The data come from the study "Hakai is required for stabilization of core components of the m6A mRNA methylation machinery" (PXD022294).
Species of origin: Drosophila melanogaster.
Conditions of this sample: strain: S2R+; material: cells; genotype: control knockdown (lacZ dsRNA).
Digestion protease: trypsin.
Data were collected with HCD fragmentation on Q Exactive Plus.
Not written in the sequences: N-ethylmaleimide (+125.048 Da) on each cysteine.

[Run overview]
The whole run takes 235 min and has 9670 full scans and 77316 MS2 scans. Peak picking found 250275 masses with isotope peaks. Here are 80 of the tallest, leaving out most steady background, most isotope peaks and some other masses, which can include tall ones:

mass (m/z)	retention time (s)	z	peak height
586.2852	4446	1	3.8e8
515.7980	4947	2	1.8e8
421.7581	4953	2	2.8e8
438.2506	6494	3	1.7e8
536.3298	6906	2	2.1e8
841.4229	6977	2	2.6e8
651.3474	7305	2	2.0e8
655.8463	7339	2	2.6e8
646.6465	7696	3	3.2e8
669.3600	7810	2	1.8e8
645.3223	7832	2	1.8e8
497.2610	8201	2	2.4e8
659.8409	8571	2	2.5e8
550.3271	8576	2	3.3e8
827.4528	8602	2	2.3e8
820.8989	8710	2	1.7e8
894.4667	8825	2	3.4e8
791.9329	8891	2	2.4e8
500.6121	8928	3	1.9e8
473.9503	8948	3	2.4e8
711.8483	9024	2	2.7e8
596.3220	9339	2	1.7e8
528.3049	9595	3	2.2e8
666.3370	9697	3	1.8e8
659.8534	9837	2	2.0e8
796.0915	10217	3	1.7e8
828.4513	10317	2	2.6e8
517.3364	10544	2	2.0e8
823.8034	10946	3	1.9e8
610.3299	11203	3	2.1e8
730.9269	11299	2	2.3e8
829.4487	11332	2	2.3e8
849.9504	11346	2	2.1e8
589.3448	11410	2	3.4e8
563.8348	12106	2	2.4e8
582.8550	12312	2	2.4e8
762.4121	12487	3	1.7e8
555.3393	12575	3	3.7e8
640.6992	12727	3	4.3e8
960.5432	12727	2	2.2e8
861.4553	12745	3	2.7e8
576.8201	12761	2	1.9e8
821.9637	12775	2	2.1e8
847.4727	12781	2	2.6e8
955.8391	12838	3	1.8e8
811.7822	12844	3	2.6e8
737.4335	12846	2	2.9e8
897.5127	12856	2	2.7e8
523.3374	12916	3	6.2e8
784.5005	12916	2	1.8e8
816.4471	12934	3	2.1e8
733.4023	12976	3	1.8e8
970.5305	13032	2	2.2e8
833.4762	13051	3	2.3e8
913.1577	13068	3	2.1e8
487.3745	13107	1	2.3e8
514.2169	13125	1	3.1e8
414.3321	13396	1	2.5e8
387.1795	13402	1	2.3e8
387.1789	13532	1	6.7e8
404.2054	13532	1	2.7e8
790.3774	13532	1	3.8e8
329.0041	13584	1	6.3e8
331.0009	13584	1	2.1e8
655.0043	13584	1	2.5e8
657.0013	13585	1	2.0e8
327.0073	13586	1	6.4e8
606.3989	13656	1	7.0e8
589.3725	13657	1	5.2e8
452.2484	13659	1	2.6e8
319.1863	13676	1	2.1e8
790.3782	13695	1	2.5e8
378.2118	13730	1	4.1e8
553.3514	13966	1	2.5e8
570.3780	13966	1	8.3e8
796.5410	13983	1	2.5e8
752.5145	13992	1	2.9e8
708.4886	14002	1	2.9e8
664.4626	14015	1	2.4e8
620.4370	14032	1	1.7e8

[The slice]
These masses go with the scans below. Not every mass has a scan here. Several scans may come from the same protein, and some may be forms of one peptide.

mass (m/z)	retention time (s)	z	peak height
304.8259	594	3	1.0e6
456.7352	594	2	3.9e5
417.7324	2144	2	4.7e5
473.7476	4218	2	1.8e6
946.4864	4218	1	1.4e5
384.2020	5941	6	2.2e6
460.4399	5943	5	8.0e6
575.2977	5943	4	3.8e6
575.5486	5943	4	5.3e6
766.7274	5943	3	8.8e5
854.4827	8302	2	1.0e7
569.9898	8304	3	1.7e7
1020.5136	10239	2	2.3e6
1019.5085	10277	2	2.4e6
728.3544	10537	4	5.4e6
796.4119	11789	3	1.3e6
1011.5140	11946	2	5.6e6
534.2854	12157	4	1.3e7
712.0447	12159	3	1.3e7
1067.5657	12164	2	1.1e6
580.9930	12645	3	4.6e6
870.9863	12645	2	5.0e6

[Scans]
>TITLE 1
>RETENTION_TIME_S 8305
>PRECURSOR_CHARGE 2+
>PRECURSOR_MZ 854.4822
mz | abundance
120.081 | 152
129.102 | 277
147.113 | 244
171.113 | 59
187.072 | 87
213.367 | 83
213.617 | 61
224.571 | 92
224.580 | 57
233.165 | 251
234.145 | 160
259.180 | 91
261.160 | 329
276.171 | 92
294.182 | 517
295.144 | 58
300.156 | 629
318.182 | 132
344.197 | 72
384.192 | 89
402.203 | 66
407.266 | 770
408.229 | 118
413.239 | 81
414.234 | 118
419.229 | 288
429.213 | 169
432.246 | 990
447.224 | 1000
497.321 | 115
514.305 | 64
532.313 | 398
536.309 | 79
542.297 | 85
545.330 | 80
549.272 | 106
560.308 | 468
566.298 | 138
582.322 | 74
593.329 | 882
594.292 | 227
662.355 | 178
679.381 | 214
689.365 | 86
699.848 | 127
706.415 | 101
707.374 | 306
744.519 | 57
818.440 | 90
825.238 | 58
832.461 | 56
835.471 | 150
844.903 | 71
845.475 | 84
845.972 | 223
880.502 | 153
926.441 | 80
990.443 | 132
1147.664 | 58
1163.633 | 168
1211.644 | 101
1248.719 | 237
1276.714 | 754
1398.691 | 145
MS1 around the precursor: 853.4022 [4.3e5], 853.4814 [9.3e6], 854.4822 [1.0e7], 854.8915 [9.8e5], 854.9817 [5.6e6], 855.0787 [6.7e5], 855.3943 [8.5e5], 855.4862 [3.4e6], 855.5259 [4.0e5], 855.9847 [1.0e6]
Annotated peaks: 129.102 (y1-H2O), 147.113 (y1), 234.145 (y2), 414.234 (y4-H2O), 432.246 (y4), 497.321 (b4), 545.330 (y5), 582.322 (b10++), 845.475 (prec-H2O++), 845.972 (prec-NH3++), 880.502 (b8), 1163.633 (b10), 1211.644 (y11), 1248.719 (a11), 1276.714 (b11)
Top hit: NLLRPANTPWLPTSK
Est. probability: 0.90
Not ruled out: none
Source protein: Alpha-aminoadipic semialdehyde synthase, mitochondrial (BEST:CK02318, Q6NP53)

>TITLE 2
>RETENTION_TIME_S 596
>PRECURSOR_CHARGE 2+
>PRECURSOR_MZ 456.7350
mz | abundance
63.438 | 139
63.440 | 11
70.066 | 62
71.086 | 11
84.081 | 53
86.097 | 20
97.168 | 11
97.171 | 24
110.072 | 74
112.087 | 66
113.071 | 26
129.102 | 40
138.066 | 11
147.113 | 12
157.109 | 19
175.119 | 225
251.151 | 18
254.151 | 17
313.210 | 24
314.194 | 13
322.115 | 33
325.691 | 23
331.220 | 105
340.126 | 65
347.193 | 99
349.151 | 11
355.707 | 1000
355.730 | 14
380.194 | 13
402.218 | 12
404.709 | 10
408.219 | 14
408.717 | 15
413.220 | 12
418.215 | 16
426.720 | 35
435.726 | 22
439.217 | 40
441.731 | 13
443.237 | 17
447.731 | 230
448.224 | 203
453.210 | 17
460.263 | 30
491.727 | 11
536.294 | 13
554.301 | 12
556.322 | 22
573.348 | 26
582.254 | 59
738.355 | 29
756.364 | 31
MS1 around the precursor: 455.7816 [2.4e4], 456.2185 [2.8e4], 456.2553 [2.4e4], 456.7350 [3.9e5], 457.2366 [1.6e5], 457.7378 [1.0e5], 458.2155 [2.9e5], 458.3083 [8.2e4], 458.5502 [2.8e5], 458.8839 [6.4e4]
Annotated peaks: 86.097 (Imm-L/I), 110.072 (Imm-H), 112.087 (Imm-R-NH3), 157.109 (y1-H2O), 175.119 (y1), 251.151 (int. HL), 313.210 (y2-H2O), 314.194 (y2-NH3), 322.115 (b3-H2O), 331.220 (y2), 340.126 (b3), 347.193 (y5-NH3++), 355.707 (y5++), 380.194 (int. HLE), 404.709 (y6-NH3++), 413.220 (y6++), 443.237 (y3-NH3), 447.731 (prec-H2O++), 448.224 (prec-NH3++), 453.210 (b4), 460.263 (y3), 536.294 (int. HLER), 556.322 (y4-NH3), 573.348 (y4), 582.254 (b5), 738.355 (b6)
Top hit: SDHLERR
Est. probability: 0.99
Not ruled out: none
Source protein: Alpha-aminoadipic semialdehyde synthase, mitochondrial (BEST:CK02318, Q6NP53)

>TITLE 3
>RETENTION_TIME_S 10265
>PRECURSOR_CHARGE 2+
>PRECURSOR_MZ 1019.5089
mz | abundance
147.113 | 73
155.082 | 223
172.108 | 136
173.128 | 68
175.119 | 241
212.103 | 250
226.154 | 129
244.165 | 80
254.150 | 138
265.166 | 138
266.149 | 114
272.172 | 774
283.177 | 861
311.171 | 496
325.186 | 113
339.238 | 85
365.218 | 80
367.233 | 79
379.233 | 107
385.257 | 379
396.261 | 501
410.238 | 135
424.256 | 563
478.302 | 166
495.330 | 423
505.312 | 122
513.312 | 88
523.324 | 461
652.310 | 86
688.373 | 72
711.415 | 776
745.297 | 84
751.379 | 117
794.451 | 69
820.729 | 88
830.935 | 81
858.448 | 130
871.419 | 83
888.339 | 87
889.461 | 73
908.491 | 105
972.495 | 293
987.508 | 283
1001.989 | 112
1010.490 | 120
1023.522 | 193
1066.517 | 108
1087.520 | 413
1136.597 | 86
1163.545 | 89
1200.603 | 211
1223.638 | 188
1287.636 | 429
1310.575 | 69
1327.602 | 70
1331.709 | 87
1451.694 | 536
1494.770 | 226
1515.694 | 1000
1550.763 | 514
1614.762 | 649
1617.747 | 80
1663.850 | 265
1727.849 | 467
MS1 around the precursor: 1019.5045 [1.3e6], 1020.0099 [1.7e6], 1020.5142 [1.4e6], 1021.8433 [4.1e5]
Annotated peaks: 155.082 (b2), 175.119 (y1), 212.103 (b3), 254.150 (int. PGV), 272.172 (y2), 283.177 (a4), 311.171 (b4), 367.233 (int. PGVL), 385.257 (y3), 396.261 (a5), 424.256 (b5), 495.330 (a6), 505.312 (b6-H2O), 513.312 (y4), 523.324 (b6), 711.415 (y6), 751.379 (b7), 794.451 (y7-CH4SO), 858.448 (y7), 908.491 (y8-CH4SO), 972.495 (y8), 987.508 (prec-CH4SO++), 1023.522 (y9-CH4SO), 1066.517 (b10), 1087.520 (y9), 1163.545 (b11-NH3), 1200.603 (y10), 1223.638 (y11-CH4SO), 1287.636 (y11), 1310.575 (b12-NH3), 1327.602 (b12), 1451.694 (y12-CH4SO), 1515.694 (y12), 1550.763 (y13-CH4SO), 1614.762 (y13), 1663.850 (y14-CH4SO), 1727.849 (y14)
Top hit: GPGVLVCSIDNM[+15.9949]PTQLPR
Est. probability: 0.99
Not ruled out: none
Source protein: Alpha-aminoadipic semialdehyde synthase, mitochondrial (BEST:CK02318, Q6NP53)

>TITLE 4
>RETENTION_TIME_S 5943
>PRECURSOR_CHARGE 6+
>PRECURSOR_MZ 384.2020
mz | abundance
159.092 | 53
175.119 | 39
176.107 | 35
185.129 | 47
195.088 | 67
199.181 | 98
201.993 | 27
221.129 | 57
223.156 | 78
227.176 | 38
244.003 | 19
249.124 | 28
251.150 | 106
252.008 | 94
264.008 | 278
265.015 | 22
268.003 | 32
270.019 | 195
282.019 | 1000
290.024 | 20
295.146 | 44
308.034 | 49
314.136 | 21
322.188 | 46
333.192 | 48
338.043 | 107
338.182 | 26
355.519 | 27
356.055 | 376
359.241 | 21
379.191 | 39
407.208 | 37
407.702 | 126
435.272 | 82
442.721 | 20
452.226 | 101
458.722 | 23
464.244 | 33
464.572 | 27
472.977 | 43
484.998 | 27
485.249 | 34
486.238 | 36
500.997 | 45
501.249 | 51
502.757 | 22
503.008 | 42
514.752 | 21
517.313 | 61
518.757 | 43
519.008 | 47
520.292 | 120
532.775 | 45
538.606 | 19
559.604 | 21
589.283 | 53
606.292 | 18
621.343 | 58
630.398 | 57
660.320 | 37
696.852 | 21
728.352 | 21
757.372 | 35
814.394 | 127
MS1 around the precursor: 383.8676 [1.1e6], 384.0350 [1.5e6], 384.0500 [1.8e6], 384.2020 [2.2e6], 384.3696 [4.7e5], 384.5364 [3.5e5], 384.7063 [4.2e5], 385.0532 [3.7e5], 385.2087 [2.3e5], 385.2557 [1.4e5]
Annotated peaks: 175.119 (y1), 199.181 (a2), 227.176 (b2), 295.146 (y4++), 338.182 (y2), 355.519 (y9+++), 379.191 (y6++), 407.702 (y7++), 452.226 (y3), 464.244 (y8++), 532.775 (y9++), 589.283 (y4), 606.292 (y10++), 660.320 (y5), 728.352 (y12++), 757.372 (y6), 814.394 (y7)
Top hit: LLALGHHTPFM[+15.9949]HIGPAHNYR picked at isotope +2
Est. probability: 0.99
Not ruled out: none
Source protein: Alpha-aminoadipic semialdehyde synthase, mitochondrial (BEST:CK02318, Q6NP53)

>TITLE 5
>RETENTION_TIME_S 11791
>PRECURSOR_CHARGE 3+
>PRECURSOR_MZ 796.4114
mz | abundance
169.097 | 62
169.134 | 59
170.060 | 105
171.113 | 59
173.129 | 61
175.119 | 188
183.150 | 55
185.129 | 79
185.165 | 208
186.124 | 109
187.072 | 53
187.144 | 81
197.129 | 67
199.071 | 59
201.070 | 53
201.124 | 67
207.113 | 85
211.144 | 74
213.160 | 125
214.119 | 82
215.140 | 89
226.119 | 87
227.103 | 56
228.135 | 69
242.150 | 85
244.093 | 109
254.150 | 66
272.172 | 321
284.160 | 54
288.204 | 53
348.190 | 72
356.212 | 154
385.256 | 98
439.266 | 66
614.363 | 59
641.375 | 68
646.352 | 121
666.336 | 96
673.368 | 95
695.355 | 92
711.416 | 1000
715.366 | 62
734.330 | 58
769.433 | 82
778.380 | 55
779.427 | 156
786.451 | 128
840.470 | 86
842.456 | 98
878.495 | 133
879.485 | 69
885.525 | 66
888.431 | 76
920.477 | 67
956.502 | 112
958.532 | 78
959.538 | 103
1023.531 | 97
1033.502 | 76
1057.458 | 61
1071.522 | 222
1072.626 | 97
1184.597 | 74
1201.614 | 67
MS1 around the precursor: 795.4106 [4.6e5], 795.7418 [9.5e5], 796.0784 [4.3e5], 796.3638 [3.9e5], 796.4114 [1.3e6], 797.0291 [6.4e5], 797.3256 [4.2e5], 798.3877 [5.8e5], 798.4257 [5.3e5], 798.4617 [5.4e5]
Annotated peaks: 173.129 (int. SI-CO), 175.119 (y1), 183.150 (int. LP-CO), 185.165 (int. VL-CO), 186.124 (int. KG), 201.124 (int. SI), 207.113 (a2), 211.144 (int. LP), 213.160 (int. VL), 242.150 (int. QL), 254.150 (int. PGV), 272.172 (y2), 356.212 (y6++), 385.256 (y3), 614.363 (y5), 673.368 (b7), 711.416 (y6), 786.451 (b8), 842.456 (y7), 885.525 (b9), 956.502 (y8), 1071.522 (y9)
Top hit: SFKGPGVLVCSIDNMPTQLPR picked at isotope +3
Est. probability: 0.99
Not ruled out: none
Source protein: Alpha-aminoadipic semialdehyde synthase, mitochondrial (BEST:CK02318, Q6NP53)

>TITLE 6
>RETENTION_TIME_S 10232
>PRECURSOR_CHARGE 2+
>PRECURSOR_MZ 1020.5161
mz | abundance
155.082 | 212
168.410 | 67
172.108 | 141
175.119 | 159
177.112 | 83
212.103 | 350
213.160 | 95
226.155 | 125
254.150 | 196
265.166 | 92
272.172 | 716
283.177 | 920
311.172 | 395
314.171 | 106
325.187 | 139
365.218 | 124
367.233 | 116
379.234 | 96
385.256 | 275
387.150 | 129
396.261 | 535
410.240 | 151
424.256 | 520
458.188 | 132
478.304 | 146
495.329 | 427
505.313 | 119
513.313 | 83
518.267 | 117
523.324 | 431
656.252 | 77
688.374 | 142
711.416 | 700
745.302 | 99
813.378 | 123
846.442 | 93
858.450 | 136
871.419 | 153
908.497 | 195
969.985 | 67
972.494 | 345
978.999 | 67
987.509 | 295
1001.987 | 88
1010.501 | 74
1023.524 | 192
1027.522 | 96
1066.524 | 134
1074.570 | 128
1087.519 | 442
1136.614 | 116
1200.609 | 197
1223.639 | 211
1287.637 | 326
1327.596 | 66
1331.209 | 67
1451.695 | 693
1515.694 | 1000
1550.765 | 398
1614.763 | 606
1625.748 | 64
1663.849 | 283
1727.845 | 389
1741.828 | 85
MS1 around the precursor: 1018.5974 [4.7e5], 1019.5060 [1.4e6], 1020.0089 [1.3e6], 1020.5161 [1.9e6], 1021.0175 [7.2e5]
Annotated peaks: 155.082 (b2), 175.119 (y1), 212.103 (b3), 213.160 (int. VL), 254.150 (int. PGV), 272.172 (y2), 283.177 (a4), 311.172 (b4), 367.233 (int. PGVL), 385.256 (y3), 396.261 (a5), 424.256 (b5), 495.329 (a6), 505.313 (b6-H2O), 513.313 (y4), 523.324 (b6), 711.416 (y6), 858.450 (y7), 908.497 (y8-CH4SO), 972.494 (y8), 987.509 (prec-CH4SO++), 1010.501 (prec-H2O++), 1023.524 (y9-CH4SO), 1066.524 (b10), 1087.519 (y9), 1136.614 (y10-CH4SO), 1200.609 (y10), 1223.639 (y11-CH4SO), 1287.637 (y11), 1327.596 (b12), 1451.695 (y12-CH4SO), 1515.694 (y12), 1550.765 (y13-CH4SO), 1614.763 (y13), 1663.849 (y14-CH4SO), 1727.845 (y14)
Top hit: GPGVLVCSIDNM[+15.9949]PTQLPR picked at isotope +2
Est. probability: 0.99
Not ruled out: none
Source protein: Alpha-aminoadipic semialdehyde synthase, mitochondrial (BEST:CK02318, Q6NP53)

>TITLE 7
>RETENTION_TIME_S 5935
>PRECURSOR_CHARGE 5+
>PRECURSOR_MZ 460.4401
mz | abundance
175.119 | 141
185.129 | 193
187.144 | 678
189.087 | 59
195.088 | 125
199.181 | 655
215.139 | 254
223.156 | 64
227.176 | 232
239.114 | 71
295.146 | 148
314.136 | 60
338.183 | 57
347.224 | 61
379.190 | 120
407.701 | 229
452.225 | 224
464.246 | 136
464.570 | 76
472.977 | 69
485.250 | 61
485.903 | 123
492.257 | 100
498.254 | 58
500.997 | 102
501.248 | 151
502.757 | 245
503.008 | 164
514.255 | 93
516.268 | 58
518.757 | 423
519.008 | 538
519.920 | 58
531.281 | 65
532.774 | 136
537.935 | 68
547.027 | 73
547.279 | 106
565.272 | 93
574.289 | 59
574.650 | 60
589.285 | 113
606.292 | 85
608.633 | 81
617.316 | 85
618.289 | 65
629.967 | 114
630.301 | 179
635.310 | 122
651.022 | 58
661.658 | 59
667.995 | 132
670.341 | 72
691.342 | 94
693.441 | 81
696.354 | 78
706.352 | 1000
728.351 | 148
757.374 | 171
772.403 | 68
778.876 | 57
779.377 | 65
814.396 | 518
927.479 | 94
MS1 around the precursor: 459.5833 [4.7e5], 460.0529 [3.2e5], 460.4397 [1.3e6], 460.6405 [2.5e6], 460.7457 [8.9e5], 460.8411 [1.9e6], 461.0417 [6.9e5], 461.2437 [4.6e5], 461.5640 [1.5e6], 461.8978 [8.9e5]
Annotated peaks: 175.119 (y1), 199.181 (a2), 227.176 (b2), 295.146 (y4++), 338.183 (y2), 379.190 (y6++), 407.701 (y7++), 452.225 (y3), 464.246 (y8++), 485.903 (y12+++), 532.774 (y9++), 565.272 (y14+++), 574.289 (y10-CH4SO++), 589.285 (y4), 606.292 (y10++), 629.967 (y16+++), 630.301 (y16+++ 13C), 691.342 (y18+++), 696.354 (y12-CH4SO++), 728.351 (y12++), 757.374 (y6), 778.876 (y13++), 779.377 (y13++ 13C), 814.396 (y7), 927.479 (y8)
Top hit: LLALGHHTPFM[+15.9949]HIGPAHNYR
Est. probability: 0.99
Not ruled out: none
Source protein: Alpha-aminoadipic semialdehyde synthase, mitochondrial (BEST:CK02318, Q6NP53)

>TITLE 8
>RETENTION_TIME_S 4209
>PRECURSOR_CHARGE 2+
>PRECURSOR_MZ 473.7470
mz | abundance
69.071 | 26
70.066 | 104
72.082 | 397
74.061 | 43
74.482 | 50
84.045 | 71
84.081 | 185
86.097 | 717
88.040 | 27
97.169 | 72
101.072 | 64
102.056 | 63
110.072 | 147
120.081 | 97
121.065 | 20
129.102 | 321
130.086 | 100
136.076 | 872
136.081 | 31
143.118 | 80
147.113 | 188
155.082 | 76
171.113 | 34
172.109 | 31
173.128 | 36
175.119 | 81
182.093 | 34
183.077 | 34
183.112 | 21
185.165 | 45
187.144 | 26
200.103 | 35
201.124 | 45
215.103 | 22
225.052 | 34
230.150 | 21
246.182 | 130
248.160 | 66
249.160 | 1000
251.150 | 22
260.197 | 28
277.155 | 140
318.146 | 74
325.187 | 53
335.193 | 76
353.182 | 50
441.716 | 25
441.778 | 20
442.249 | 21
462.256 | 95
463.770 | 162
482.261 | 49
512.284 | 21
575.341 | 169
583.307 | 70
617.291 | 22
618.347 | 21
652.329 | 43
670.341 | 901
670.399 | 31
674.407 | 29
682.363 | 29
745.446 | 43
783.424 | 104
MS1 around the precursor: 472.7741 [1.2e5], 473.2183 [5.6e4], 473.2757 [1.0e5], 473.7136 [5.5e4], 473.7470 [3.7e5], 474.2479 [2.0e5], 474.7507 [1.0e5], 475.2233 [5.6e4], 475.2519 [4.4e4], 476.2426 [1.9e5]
Annotated peaks: 74.061 (Imm-T), 84.081 (Imm-K-NH3), 86.097 (Imm-L/I), 120.081 (Imm-F), 129.102 (y1-H2O), 130.086 (y1-NH3), 136.076 (Imm-Y), 147.113 (y1), 173.128 (int. IS-CO), 183.112 (int. IS-H2O), 201.124 (int. IS), 230.150 (y2-H2O), 248.160 (y2), 249.160 (a2), 277.155 (b2), 335.193 (y3), 482.261 (y4), 583.307 (y5), 652.329 (y6-H2O), 670.341 (y6), 783.424 (y7)
Top hit: YISTFSTK
Est. probability: 0.99
Not ruled out: none
Source protein: Alpha-aminoadipic semialdehyde synthase, mitochondrial (BEST:CK02318, Q6NP53)

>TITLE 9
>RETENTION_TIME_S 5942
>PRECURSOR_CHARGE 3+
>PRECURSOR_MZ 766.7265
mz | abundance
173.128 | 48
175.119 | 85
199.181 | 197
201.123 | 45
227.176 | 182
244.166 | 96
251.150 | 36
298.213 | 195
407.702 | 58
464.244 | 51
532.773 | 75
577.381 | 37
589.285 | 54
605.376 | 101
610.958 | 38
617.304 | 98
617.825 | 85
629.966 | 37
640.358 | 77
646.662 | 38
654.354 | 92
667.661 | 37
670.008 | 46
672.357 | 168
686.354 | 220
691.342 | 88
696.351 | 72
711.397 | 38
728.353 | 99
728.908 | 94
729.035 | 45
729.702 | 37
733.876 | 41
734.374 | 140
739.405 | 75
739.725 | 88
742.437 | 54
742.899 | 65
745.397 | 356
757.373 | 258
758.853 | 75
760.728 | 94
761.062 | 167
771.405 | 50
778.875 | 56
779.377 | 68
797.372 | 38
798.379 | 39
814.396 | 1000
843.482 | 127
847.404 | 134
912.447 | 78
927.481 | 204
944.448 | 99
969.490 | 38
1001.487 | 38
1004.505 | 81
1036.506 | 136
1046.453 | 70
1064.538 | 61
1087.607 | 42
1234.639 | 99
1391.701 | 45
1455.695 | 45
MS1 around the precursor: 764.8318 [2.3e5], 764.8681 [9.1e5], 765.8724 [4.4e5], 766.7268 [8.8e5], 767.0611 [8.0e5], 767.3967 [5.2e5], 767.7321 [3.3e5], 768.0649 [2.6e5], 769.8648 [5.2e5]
The same neutral mass as scan 7, at another charge and at about the same time. Shared peaks include scan 7's y7, y7++, y8, y8++, y9++, y12++, y13++ and y18+++.
Annotated peaks: 175.119 (y1), 199.181 (a2), 227.176 (b2), 251.150 (int. HI), 298.213 (b3), 407.702 (y7++), 464.244 (y8++), 532.773 (y9++), 577.381 (a6), 589.285 (y4), 605.376 (b6), 617.825 (b11++), 667.661 (y17+++), 686.354 (b12++), 691.342 (y18+++), 696.351 (y12-CH4SO++), 728.353 (y12++), 729.035 (y19+++), 742.437 (b7), 742.899 (b13++), 745.397 (prec-CH4SO+++), 757.373 (y6), 760.728 (prec-H2O+++), 761.062 (prec-H2O+++ 13C), 771.405 (b14++), 778.875 (y13++), 779.377 (y13++ 13C), 797.372 (y7-NH3), 798.379 (y7-NH3 13C), 814.396 (y7), 843.482 (b8), 847.404 (y14++), 912.447 (y16-CH4SO++), 927.481 (y8), 944.448 (y16++), 1004.505 (y18-CH4SO++), 1036.506 (y18++), 1064.538 (y9), 1087.607 (b10), 1234.639 (b11), 1391.701 (y12-CH4SO), 1455.695 (y12)
Top hit: LLALGHHTPFM[+15.9949]HIGPAHNYR
Est. probability: 0.99
Not ruled out: none
Source protein: Alpha-aminoadipic semialdehyde synthase, mitochondrial (BEST:CK02318, Q6NP53)

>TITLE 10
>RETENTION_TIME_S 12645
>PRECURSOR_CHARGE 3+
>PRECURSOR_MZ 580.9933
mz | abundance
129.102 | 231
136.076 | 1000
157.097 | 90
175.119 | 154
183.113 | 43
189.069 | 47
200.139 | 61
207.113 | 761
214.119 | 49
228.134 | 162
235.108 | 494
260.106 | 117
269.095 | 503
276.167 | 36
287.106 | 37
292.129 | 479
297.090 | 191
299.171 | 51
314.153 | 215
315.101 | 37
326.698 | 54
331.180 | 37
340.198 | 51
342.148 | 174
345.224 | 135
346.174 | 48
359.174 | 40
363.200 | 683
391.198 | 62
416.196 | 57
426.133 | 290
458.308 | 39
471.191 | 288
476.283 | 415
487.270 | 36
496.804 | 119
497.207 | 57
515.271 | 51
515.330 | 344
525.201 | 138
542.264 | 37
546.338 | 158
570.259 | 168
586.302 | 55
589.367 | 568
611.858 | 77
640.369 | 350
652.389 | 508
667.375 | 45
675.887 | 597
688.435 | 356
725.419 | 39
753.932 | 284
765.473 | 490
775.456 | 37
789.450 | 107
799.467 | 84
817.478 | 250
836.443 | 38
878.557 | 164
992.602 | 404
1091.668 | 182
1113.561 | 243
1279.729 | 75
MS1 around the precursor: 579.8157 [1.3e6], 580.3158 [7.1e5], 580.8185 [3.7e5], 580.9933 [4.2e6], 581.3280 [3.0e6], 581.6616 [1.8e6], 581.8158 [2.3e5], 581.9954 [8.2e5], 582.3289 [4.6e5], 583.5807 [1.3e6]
Annotated peaks: 129.102 (int. GV-CO), 136.076 (Imm-Y), 157.097 (int. GV), 175.119 (y1), 189.069 (int. GM), 200.139 (int. NI-CO), 207.113 (a2), 214.119 (int. VN), 228.134 (int. NI), 235.108 (b2), 260.106 (int. AGM), 292.129 (b3), 299.171 (int. AGVA), 326.698 (y6++), 345.224 (y3), 359.174 (int. VAGM), 391.198 (b4), 458.308 (y4), 496.804 (y9++), 515.330 (y5), 546.338 (y10++), 611.858 (y11++), 640.369 (y12++), 652.389 (y6), 667.375 (y13-NH3++), 675.887 (y13++), 725.419 (y14++), 753.932 (y15++), 765.473 (y7), 789.450 (y16++), 878.557 (y8), 992.602 (y9), 1091.668 (y10), 1279.729 (y12)
Top hit: YAGVAGMVNILHGIGLR
Est. probability: 0.99
Not ruled out: none
Source protein: Alpha-aminoadipic semialdehyde synthase, mitochondrial (BEST:CK02318, Q6NP53)
Probable co-eluting peptide: CLEVLISTR/2 at m/z 579.82, with 276.167 (y2), 342.148 (b2), 363.200 (y3), 471.191 (b3), 476.283 (y4), 570.259 (b4), 589.367 (y5), 688.435 (y6), 817.478 (y7)

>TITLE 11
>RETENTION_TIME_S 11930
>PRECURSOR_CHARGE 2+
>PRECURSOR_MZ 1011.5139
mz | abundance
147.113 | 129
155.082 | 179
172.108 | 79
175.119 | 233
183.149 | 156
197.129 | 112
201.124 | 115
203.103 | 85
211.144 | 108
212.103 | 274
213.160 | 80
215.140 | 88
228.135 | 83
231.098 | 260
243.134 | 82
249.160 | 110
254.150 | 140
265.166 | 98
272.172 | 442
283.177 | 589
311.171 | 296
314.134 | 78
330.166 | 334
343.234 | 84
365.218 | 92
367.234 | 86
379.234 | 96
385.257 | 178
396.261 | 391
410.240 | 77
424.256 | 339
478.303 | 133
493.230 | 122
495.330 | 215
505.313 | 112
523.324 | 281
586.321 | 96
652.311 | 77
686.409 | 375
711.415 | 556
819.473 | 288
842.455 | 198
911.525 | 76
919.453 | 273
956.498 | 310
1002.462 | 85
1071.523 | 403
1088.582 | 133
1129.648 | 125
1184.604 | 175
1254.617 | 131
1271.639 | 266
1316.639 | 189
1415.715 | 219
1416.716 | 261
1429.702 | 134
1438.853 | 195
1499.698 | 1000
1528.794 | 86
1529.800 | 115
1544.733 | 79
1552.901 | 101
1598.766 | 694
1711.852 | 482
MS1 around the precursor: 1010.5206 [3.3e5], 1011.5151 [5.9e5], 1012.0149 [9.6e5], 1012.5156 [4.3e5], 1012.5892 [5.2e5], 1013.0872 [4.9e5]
Against scan 3, this peptide measures about 15.99 Da lighter. Shared peaks include that scan's b3, b4, b5, b6, y1, y2, y3 and y6. Shifted by that mass: scan 3's y7 to 842.455, y8 to 956.498, y9 to 1071.523, y10 to 1184.604, y11 to 1271.639.
Annotated peaks: 155.082 (b2), 175.119 (y1), 183.149 (int. LP-CO), 201.124 (int. SI), 211.144 (int. LP), 212.103 (b3), 213.160 (int. VL), 254.150 (int. PGV), 272.172 (y2), 283.177 (a4), 311.171 (b4), 367.234 (int. PGVL), 385.257 (y3), 396.261 (a5), 424.256 (b5), 495.330 (a6), 505.313 (b6-H2O), 523.324 (b6), 711.415 (y6), 842.455 (y7), 956.498 (y8), 1071.523 (y9), 1184.604 (y10), 1254.617 (y11-NH3), 1271.639 (y11), 1499.698 (y12), 1598.766 (y13), 1711.852 (y14)
Top hit: GPGVLVCSIDNMPTQLPR
Est. probability: 0.99
Not ruled out: none
Source protein: Alpha-aminoadipic semialdehyde synthase, mitochondrial (BEST:CK02318, Q6NP53)
Probable co-eluting peptide: TEVYIVCTDSVPSEILK/2 at m/z 1011.01, with 147.113 (y1), 231.098 (b2), 330.166 (b3), 493.230 (b4), 686.409 (y6), 1088.582 (y10), 1316.639 (y11), 1415.715 (y12), 1528.794 (y13)

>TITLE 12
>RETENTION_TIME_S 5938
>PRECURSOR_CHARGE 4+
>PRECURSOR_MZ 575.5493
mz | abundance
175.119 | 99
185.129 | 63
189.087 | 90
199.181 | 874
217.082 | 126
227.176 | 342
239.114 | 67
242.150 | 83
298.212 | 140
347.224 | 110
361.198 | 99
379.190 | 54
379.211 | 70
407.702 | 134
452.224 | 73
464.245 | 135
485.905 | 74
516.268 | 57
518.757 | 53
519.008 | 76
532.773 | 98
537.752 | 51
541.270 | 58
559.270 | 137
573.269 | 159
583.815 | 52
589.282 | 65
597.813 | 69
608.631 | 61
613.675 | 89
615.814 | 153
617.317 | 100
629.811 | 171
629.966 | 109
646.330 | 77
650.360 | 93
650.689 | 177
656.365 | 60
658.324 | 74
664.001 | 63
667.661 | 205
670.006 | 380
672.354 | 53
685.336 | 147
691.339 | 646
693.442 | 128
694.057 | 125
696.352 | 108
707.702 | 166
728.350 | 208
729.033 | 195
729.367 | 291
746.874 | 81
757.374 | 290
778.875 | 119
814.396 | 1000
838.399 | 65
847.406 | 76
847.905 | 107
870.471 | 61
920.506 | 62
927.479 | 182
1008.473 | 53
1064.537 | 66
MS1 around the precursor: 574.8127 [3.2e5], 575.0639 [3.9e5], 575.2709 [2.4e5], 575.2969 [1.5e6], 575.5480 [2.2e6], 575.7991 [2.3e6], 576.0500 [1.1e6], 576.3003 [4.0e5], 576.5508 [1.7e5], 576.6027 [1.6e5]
Annotated peaks: 175.119 (y1), 185.129 (int. LA), 199.181 (a2), 227.176 (b2), 239.114 (int. HT), 242.150 (int. ALG), 298.212 (b3), 379.190 (y6++), 379.211 (int. ALGH), 407.702 (y7++), 452.224 (y3), 464.245 (y8++), 485.905 (y12+++), 518.757 (y18++++), 519.008 (y18++++ 13C), 532.773 (y9++), 589.282 (y4), 629.966 (y16+++), 667.661 (y17+++), 691.339 (y18+++), 696.352 (y12-CH4SO++), 728.350 (y12++), 729.033 (y19+++), 729.367 (y19+++ 13C), 746.874 (y13-CH4SO++), 757.374 (y6), 778.875 (y13++), 814.396 (y7), 838.399 (y14-H2O++), 847.406 (y14++), 847.905 (y14++ 13C), 927.479 (y8), 1064.537 (y9)
Top hit: LLALGHHTPFM[+15.9949]HIGPAHNYR picked at isotope +1
Est. probability: 0.98
Not ruled out: none
Source protein: Alpha-aminoadipic semialdehyde synthase, mitochondrial (BEST:CK02318, Q6NP53)

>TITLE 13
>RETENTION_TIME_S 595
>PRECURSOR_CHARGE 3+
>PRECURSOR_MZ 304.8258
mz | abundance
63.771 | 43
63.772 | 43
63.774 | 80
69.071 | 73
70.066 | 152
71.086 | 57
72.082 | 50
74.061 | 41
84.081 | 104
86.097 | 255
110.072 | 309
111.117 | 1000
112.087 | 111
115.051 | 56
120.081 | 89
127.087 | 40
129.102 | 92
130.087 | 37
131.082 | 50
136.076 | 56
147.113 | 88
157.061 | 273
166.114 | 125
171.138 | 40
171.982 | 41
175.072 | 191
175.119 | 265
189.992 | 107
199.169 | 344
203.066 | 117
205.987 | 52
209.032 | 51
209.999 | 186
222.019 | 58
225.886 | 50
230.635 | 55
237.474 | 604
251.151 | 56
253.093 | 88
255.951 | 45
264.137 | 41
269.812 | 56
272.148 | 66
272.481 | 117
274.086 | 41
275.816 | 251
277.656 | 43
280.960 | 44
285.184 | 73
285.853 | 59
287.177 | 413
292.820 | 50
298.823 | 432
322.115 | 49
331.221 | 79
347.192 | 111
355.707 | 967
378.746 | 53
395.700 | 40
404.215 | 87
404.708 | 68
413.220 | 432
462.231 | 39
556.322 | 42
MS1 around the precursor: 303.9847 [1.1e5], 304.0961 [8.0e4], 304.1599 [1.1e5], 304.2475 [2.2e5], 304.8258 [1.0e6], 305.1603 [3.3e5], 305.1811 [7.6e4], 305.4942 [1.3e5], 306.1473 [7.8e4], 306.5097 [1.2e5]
The same neutral mass as scan 2, at another charge and at about the same time. Recurring here: scan 2's y1, y2, y5++ and y6++.
Annotated peaks: 86.097 (Imm-L/I), 110.072 (Imm-H), 112.087 (Imm-R-NH3), 166.114 (y2++), 175.072 (a2), 175.119 (y1), 203.066 (b2), 230.635 (y3++), 237.474 (y5+++), 251.151 (int. HL), 253.093 (int. DH), 275.816 (y6+++), 287.177 (y4++), 298.823 (prec-H2O+++), 322.115 (b3-H2O), 331.221 (y2), 347.192 (y5-NH3++), 355.707 (y5++), 404.215 (y6-H2O++), 404.708 (y6-NH3++), 413.220 (y6++), 556.322 (y4-NH3)
Top hit: SDHLERR
Est. probability: 0.99
Not ruled out: none
Source protein: Alpha-aminoadipic semialdehyde synthase, mitochondrial (BEST:CK02318, Q6NP53)

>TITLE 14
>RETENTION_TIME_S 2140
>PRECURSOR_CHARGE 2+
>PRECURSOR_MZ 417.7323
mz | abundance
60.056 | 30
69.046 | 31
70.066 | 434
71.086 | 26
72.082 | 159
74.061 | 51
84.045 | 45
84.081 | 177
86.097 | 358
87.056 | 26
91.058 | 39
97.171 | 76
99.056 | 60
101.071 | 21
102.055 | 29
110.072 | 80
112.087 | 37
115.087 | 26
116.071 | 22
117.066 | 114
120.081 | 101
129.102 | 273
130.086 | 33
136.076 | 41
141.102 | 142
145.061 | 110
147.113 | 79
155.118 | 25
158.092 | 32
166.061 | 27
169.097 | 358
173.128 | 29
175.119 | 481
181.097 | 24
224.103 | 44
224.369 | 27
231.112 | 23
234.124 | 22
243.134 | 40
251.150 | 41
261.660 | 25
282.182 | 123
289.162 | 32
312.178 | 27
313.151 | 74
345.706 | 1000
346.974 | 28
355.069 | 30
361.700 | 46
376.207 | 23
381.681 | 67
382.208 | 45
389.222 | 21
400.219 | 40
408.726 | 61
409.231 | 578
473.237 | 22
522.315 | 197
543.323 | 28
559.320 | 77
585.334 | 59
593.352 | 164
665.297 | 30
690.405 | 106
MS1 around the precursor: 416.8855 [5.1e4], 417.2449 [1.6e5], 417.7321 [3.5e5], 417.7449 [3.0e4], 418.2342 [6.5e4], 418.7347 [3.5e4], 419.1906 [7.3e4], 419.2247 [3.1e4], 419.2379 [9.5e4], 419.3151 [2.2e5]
Annotated peaks: 70.066 (Imm-P), 86.097 (Imm-L/I), 110.072 (Imm-H), 112.087 (Imm-R-NH3), 117.066 (a2), 141.102 (int. PA-CO), 145.061 (b2), 158.092 (y1-NH3), 169.097 (int. PA), 175.119 (y1), 224.103 (b3-H2O), 261.660 (y4++), 282.182 (int. PAL), 312.178 (y2), 313.151 (b4), 345.706 (y6++), 389.222 (y7++), 408.726 (prec-H2O++), 409.231 (y3), 522.315 (y4), 593.352 (y5), 690.405 (y6)
Top hit: GSPALPHR
Est. probability: 0.99
Not ruled out: none
Source protein: Alpha-aminoadipic semialdehyde synthase, mitochondrial (BEST:CK02318, Q6NP53)

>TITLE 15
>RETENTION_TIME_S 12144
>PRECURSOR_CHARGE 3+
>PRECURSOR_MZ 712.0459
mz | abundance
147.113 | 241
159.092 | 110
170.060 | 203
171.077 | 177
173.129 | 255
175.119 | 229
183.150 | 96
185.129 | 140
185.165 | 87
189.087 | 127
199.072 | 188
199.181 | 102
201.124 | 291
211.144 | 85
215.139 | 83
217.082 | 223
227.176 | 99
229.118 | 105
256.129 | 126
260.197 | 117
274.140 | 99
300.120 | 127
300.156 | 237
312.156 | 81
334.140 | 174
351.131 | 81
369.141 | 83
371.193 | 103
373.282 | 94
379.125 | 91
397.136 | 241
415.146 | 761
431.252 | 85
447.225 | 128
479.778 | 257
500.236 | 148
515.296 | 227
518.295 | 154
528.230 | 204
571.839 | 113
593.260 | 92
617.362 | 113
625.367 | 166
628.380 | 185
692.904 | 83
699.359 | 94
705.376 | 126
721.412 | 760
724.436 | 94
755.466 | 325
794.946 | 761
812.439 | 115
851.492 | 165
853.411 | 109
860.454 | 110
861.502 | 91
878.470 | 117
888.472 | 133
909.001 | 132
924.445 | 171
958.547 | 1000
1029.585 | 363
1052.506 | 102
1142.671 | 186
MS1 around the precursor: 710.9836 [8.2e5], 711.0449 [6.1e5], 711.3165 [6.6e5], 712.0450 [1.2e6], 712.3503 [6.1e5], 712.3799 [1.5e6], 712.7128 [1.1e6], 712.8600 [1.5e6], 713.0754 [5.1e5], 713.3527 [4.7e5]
Annotated peaks: 147.113 (y1), 185.129 (int. LA), 189.087 (a2), 199.072 (b2-H2O), 199.181 (int. LL-CO), 201.124 (int. DL-CO), 217.082 (b2), 227.176 (int. LL), 229.118 (int. DL), 260.197 (y2), 300.120 (b3-H2O), 300.156 (int. GEL), 334.140 (int. FGE), 373.282 (y3), 415.146 (b4-H2O), 431.252 (y7++), 447.225 (int. LFGE), 479.778 (y8++), 515.296 (y9++), 528.230 (b5-H2O), 571.839 (y10++), 625.367 (y5), 628.380 (y11++), 692.904 (y12++), 699.359 (int. PHVHDI), 721.412 (y13++), 724.436 (y6), 794.946 (y14++), 851.492 (y15++), 861.502 (y7), 909.001 (y16++), 958.547 (y8), 1029.585 (y9), 1142.671 (y10)
Top hit: ESTDLFGELLAPHVHDIIK
Est. probability: 0.99
Not ruled out: none
Source protein: Alpha-aminoadipic semialdehyde synthase, mitochondrial (BEST:CK02318, Q6NP53)
Probable co-eluting peptide: SSVVQAFLGEMEK/2 at m/z 712.86, with 274.140 (b3), 593.260 (y5), 853.411 (y7), 924.445 (y8), 1052.506 (y9)

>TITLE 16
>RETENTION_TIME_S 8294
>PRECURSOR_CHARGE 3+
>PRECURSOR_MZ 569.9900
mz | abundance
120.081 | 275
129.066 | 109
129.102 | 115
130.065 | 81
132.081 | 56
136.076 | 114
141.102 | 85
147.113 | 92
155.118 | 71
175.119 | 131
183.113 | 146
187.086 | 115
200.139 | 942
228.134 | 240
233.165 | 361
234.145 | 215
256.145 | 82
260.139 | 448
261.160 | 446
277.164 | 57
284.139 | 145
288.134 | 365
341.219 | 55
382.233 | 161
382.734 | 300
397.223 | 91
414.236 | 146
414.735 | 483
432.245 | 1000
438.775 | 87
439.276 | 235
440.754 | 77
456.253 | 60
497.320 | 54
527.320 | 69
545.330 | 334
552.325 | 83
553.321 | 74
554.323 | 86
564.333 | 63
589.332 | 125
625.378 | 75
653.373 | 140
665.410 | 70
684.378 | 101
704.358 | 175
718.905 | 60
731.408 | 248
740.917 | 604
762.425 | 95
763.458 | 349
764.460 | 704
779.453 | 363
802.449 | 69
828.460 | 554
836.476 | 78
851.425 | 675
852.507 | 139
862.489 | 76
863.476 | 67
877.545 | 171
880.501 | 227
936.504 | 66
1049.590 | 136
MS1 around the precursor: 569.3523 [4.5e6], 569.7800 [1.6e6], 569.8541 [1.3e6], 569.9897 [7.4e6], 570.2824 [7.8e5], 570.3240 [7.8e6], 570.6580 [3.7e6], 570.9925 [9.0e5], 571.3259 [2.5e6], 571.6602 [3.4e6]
The same neutral mass as scan 1, at another charge and at about the same time. The peaks in common include scan 1's b4, b8, y1, y2, y4 and y5.
Annotated peaks: 129.102 (y1-H2O), 147.113 (y1), 200.139 (a2), 228.134 (b2), 234.145 (y2), 256.145 (int. PW-CO), 284.139 (int. PW), 341.219 (b3), 397.223 (int. PWL), 414.236 (y4-H2O), 414.735 (y7++), 432.245 (y4), 440.754 (b8++), 456.253 (y8-H2O++), 497.320 (b4), 527.320 (y5-H2O), 545.330 (y5), 665.410 (b6), 684.378 (y12++), 731.408 (y6), 740.917 (y13++), 762.425 (b7-NH3), 779.453 (b7), 828.460 (y7), 852.507 (a8), 862.489 (b8-H2O), 863.476 (b8-NH3), 880.501 (b8)
Top hit: NLLRPANTPWLPTSK
Est. probability: 0.99
Not ruled out: none
Source protein: Alpha-aminoadipic semialdehyde synthase, mitochondrial (BEST:CK02318, Q6NP53)

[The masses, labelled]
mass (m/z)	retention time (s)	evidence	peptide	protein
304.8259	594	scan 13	SDHLERR	Alpha-aminoadipic semialdehyde synthase, mitochondrial (Q6NP53)
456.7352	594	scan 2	SDHLERR	Alpha-aminoadipic semialdehyde synthase, mitochondrial (Q6NP53)
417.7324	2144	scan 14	GSPALPHR	Alpha-aminoadipic semialdehyde synthase, mitochondrial (Q6NP53)
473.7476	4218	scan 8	YISTFSTK	Alpha-aminoadipic semialdehyde synthase, mitochondrial (Q6NP53)
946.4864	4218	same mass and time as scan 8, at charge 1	YISTFSTK	Alpha-aminoadipic semialdehyde synthase, mitochondrial (Q6NP53)
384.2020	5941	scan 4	LLALGHHTPFM[+15.9949]HIGPAHNYR picked at isotope +2	Alpha-aminoadipic semialdehyde synthase, mitochondrial (Q6NP53)
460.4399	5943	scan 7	LLALGHHTPFM[+15.9949]HIGPAHNYR	Alpha-aminoadipic semialdehyde synthase, mitochondrial (Q6NP53)
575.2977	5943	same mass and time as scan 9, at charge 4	LLALGHHTPFM[+15.9949]HIGPAHNYR	Alpha-aminoadipic semialdehyde synthase, mitochondrial (Q6NP53)
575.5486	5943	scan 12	LLALGHHTPFM[+15.9949]HIGPAHNYR picked at isotope +1	Alpha-aminoadipic semialdehyde synthase, mitochondrial (Q6NP53)
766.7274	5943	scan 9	LLALGHHTPFM[+15.9949]HIGPAHNYR	Alpha-aminoadipic semialdehyde synthase, mitochondrial (Q6NP53)
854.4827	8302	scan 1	NLLRPANTPWLPTSK	Alpha-aminoadipic semialdehyde synthase, mitochondrial (Q6NP53)
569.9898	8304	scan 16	NLLRPANTPWLPTSK	Alpha-aminoadipic semialdehyde synthase, mitochondrial (Q6NP53)
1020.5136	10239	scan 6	GPGVLVCSIDNM[+15.9949]PTQLPR picked at isotope +2	Alpha-aminoadipic semialdehyde synthase, mitochondrial (Q6NP53)
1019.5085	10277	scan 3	GPGVLVCSIDNM[+15.9949]PTQLPR	Alpha-aminoadipic semialdehyde synthase, mitochondrial (Q6NP53)
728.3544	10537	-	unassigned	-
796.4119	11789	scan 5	SFKGPGVLVCSIDNMPTQLPR picked at isotope +3	Alpha-aminoadipic semialdehyde synthase, mitochondrial (Q6NP53)
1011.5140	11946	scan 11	GPGVLVCSIDNMPTQLPR	Alpha-aminoadipic semialdehyde synthase, mitochondrial (Q6NP53)
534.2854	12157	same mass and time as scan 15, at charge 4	ESTDLFGELLAPHVHDIIK	Alpha-aminoadipic semialdehyde synthase, mitochondrial (Q6NP53)
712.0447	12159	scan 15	ESTDLFGELLAPHVHDIIK	Alpha-aminoadipic semialdehyde synthase, mitochondrial (Q6NP53)
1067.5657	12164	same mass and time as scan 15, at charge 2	ESTDLFGELLAPHVHDIIK	Alpha-aminoadipic semialdehyde synthase, mitochondrial (Q6NP53)
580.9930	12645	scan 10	YAGVAGMVNILHGIGLR	Alpha-aminoadipic semialdehyde synthase, mitochondrial (Q6NP53)
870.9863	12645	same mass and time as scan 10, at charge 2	YAGVAGMVNILHGIGLR	Alpha-aminoadipic semialdehyde synthase, mitochondrial (Q6NP53)

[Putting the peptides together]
- Scans 1, 2, 3, 4, 5, 6, 7, 8, 9, 10, 11, 12, 13, 14, 15 and 16: 9 peptides of Alpha-aminoadipic semialdehyde synthase, mitochondrial (BEST:CK02318, Q6NP53). These scans cover residues 187-223, 302-308, 325-332, 361-383 and 424-463 of its 964 residues.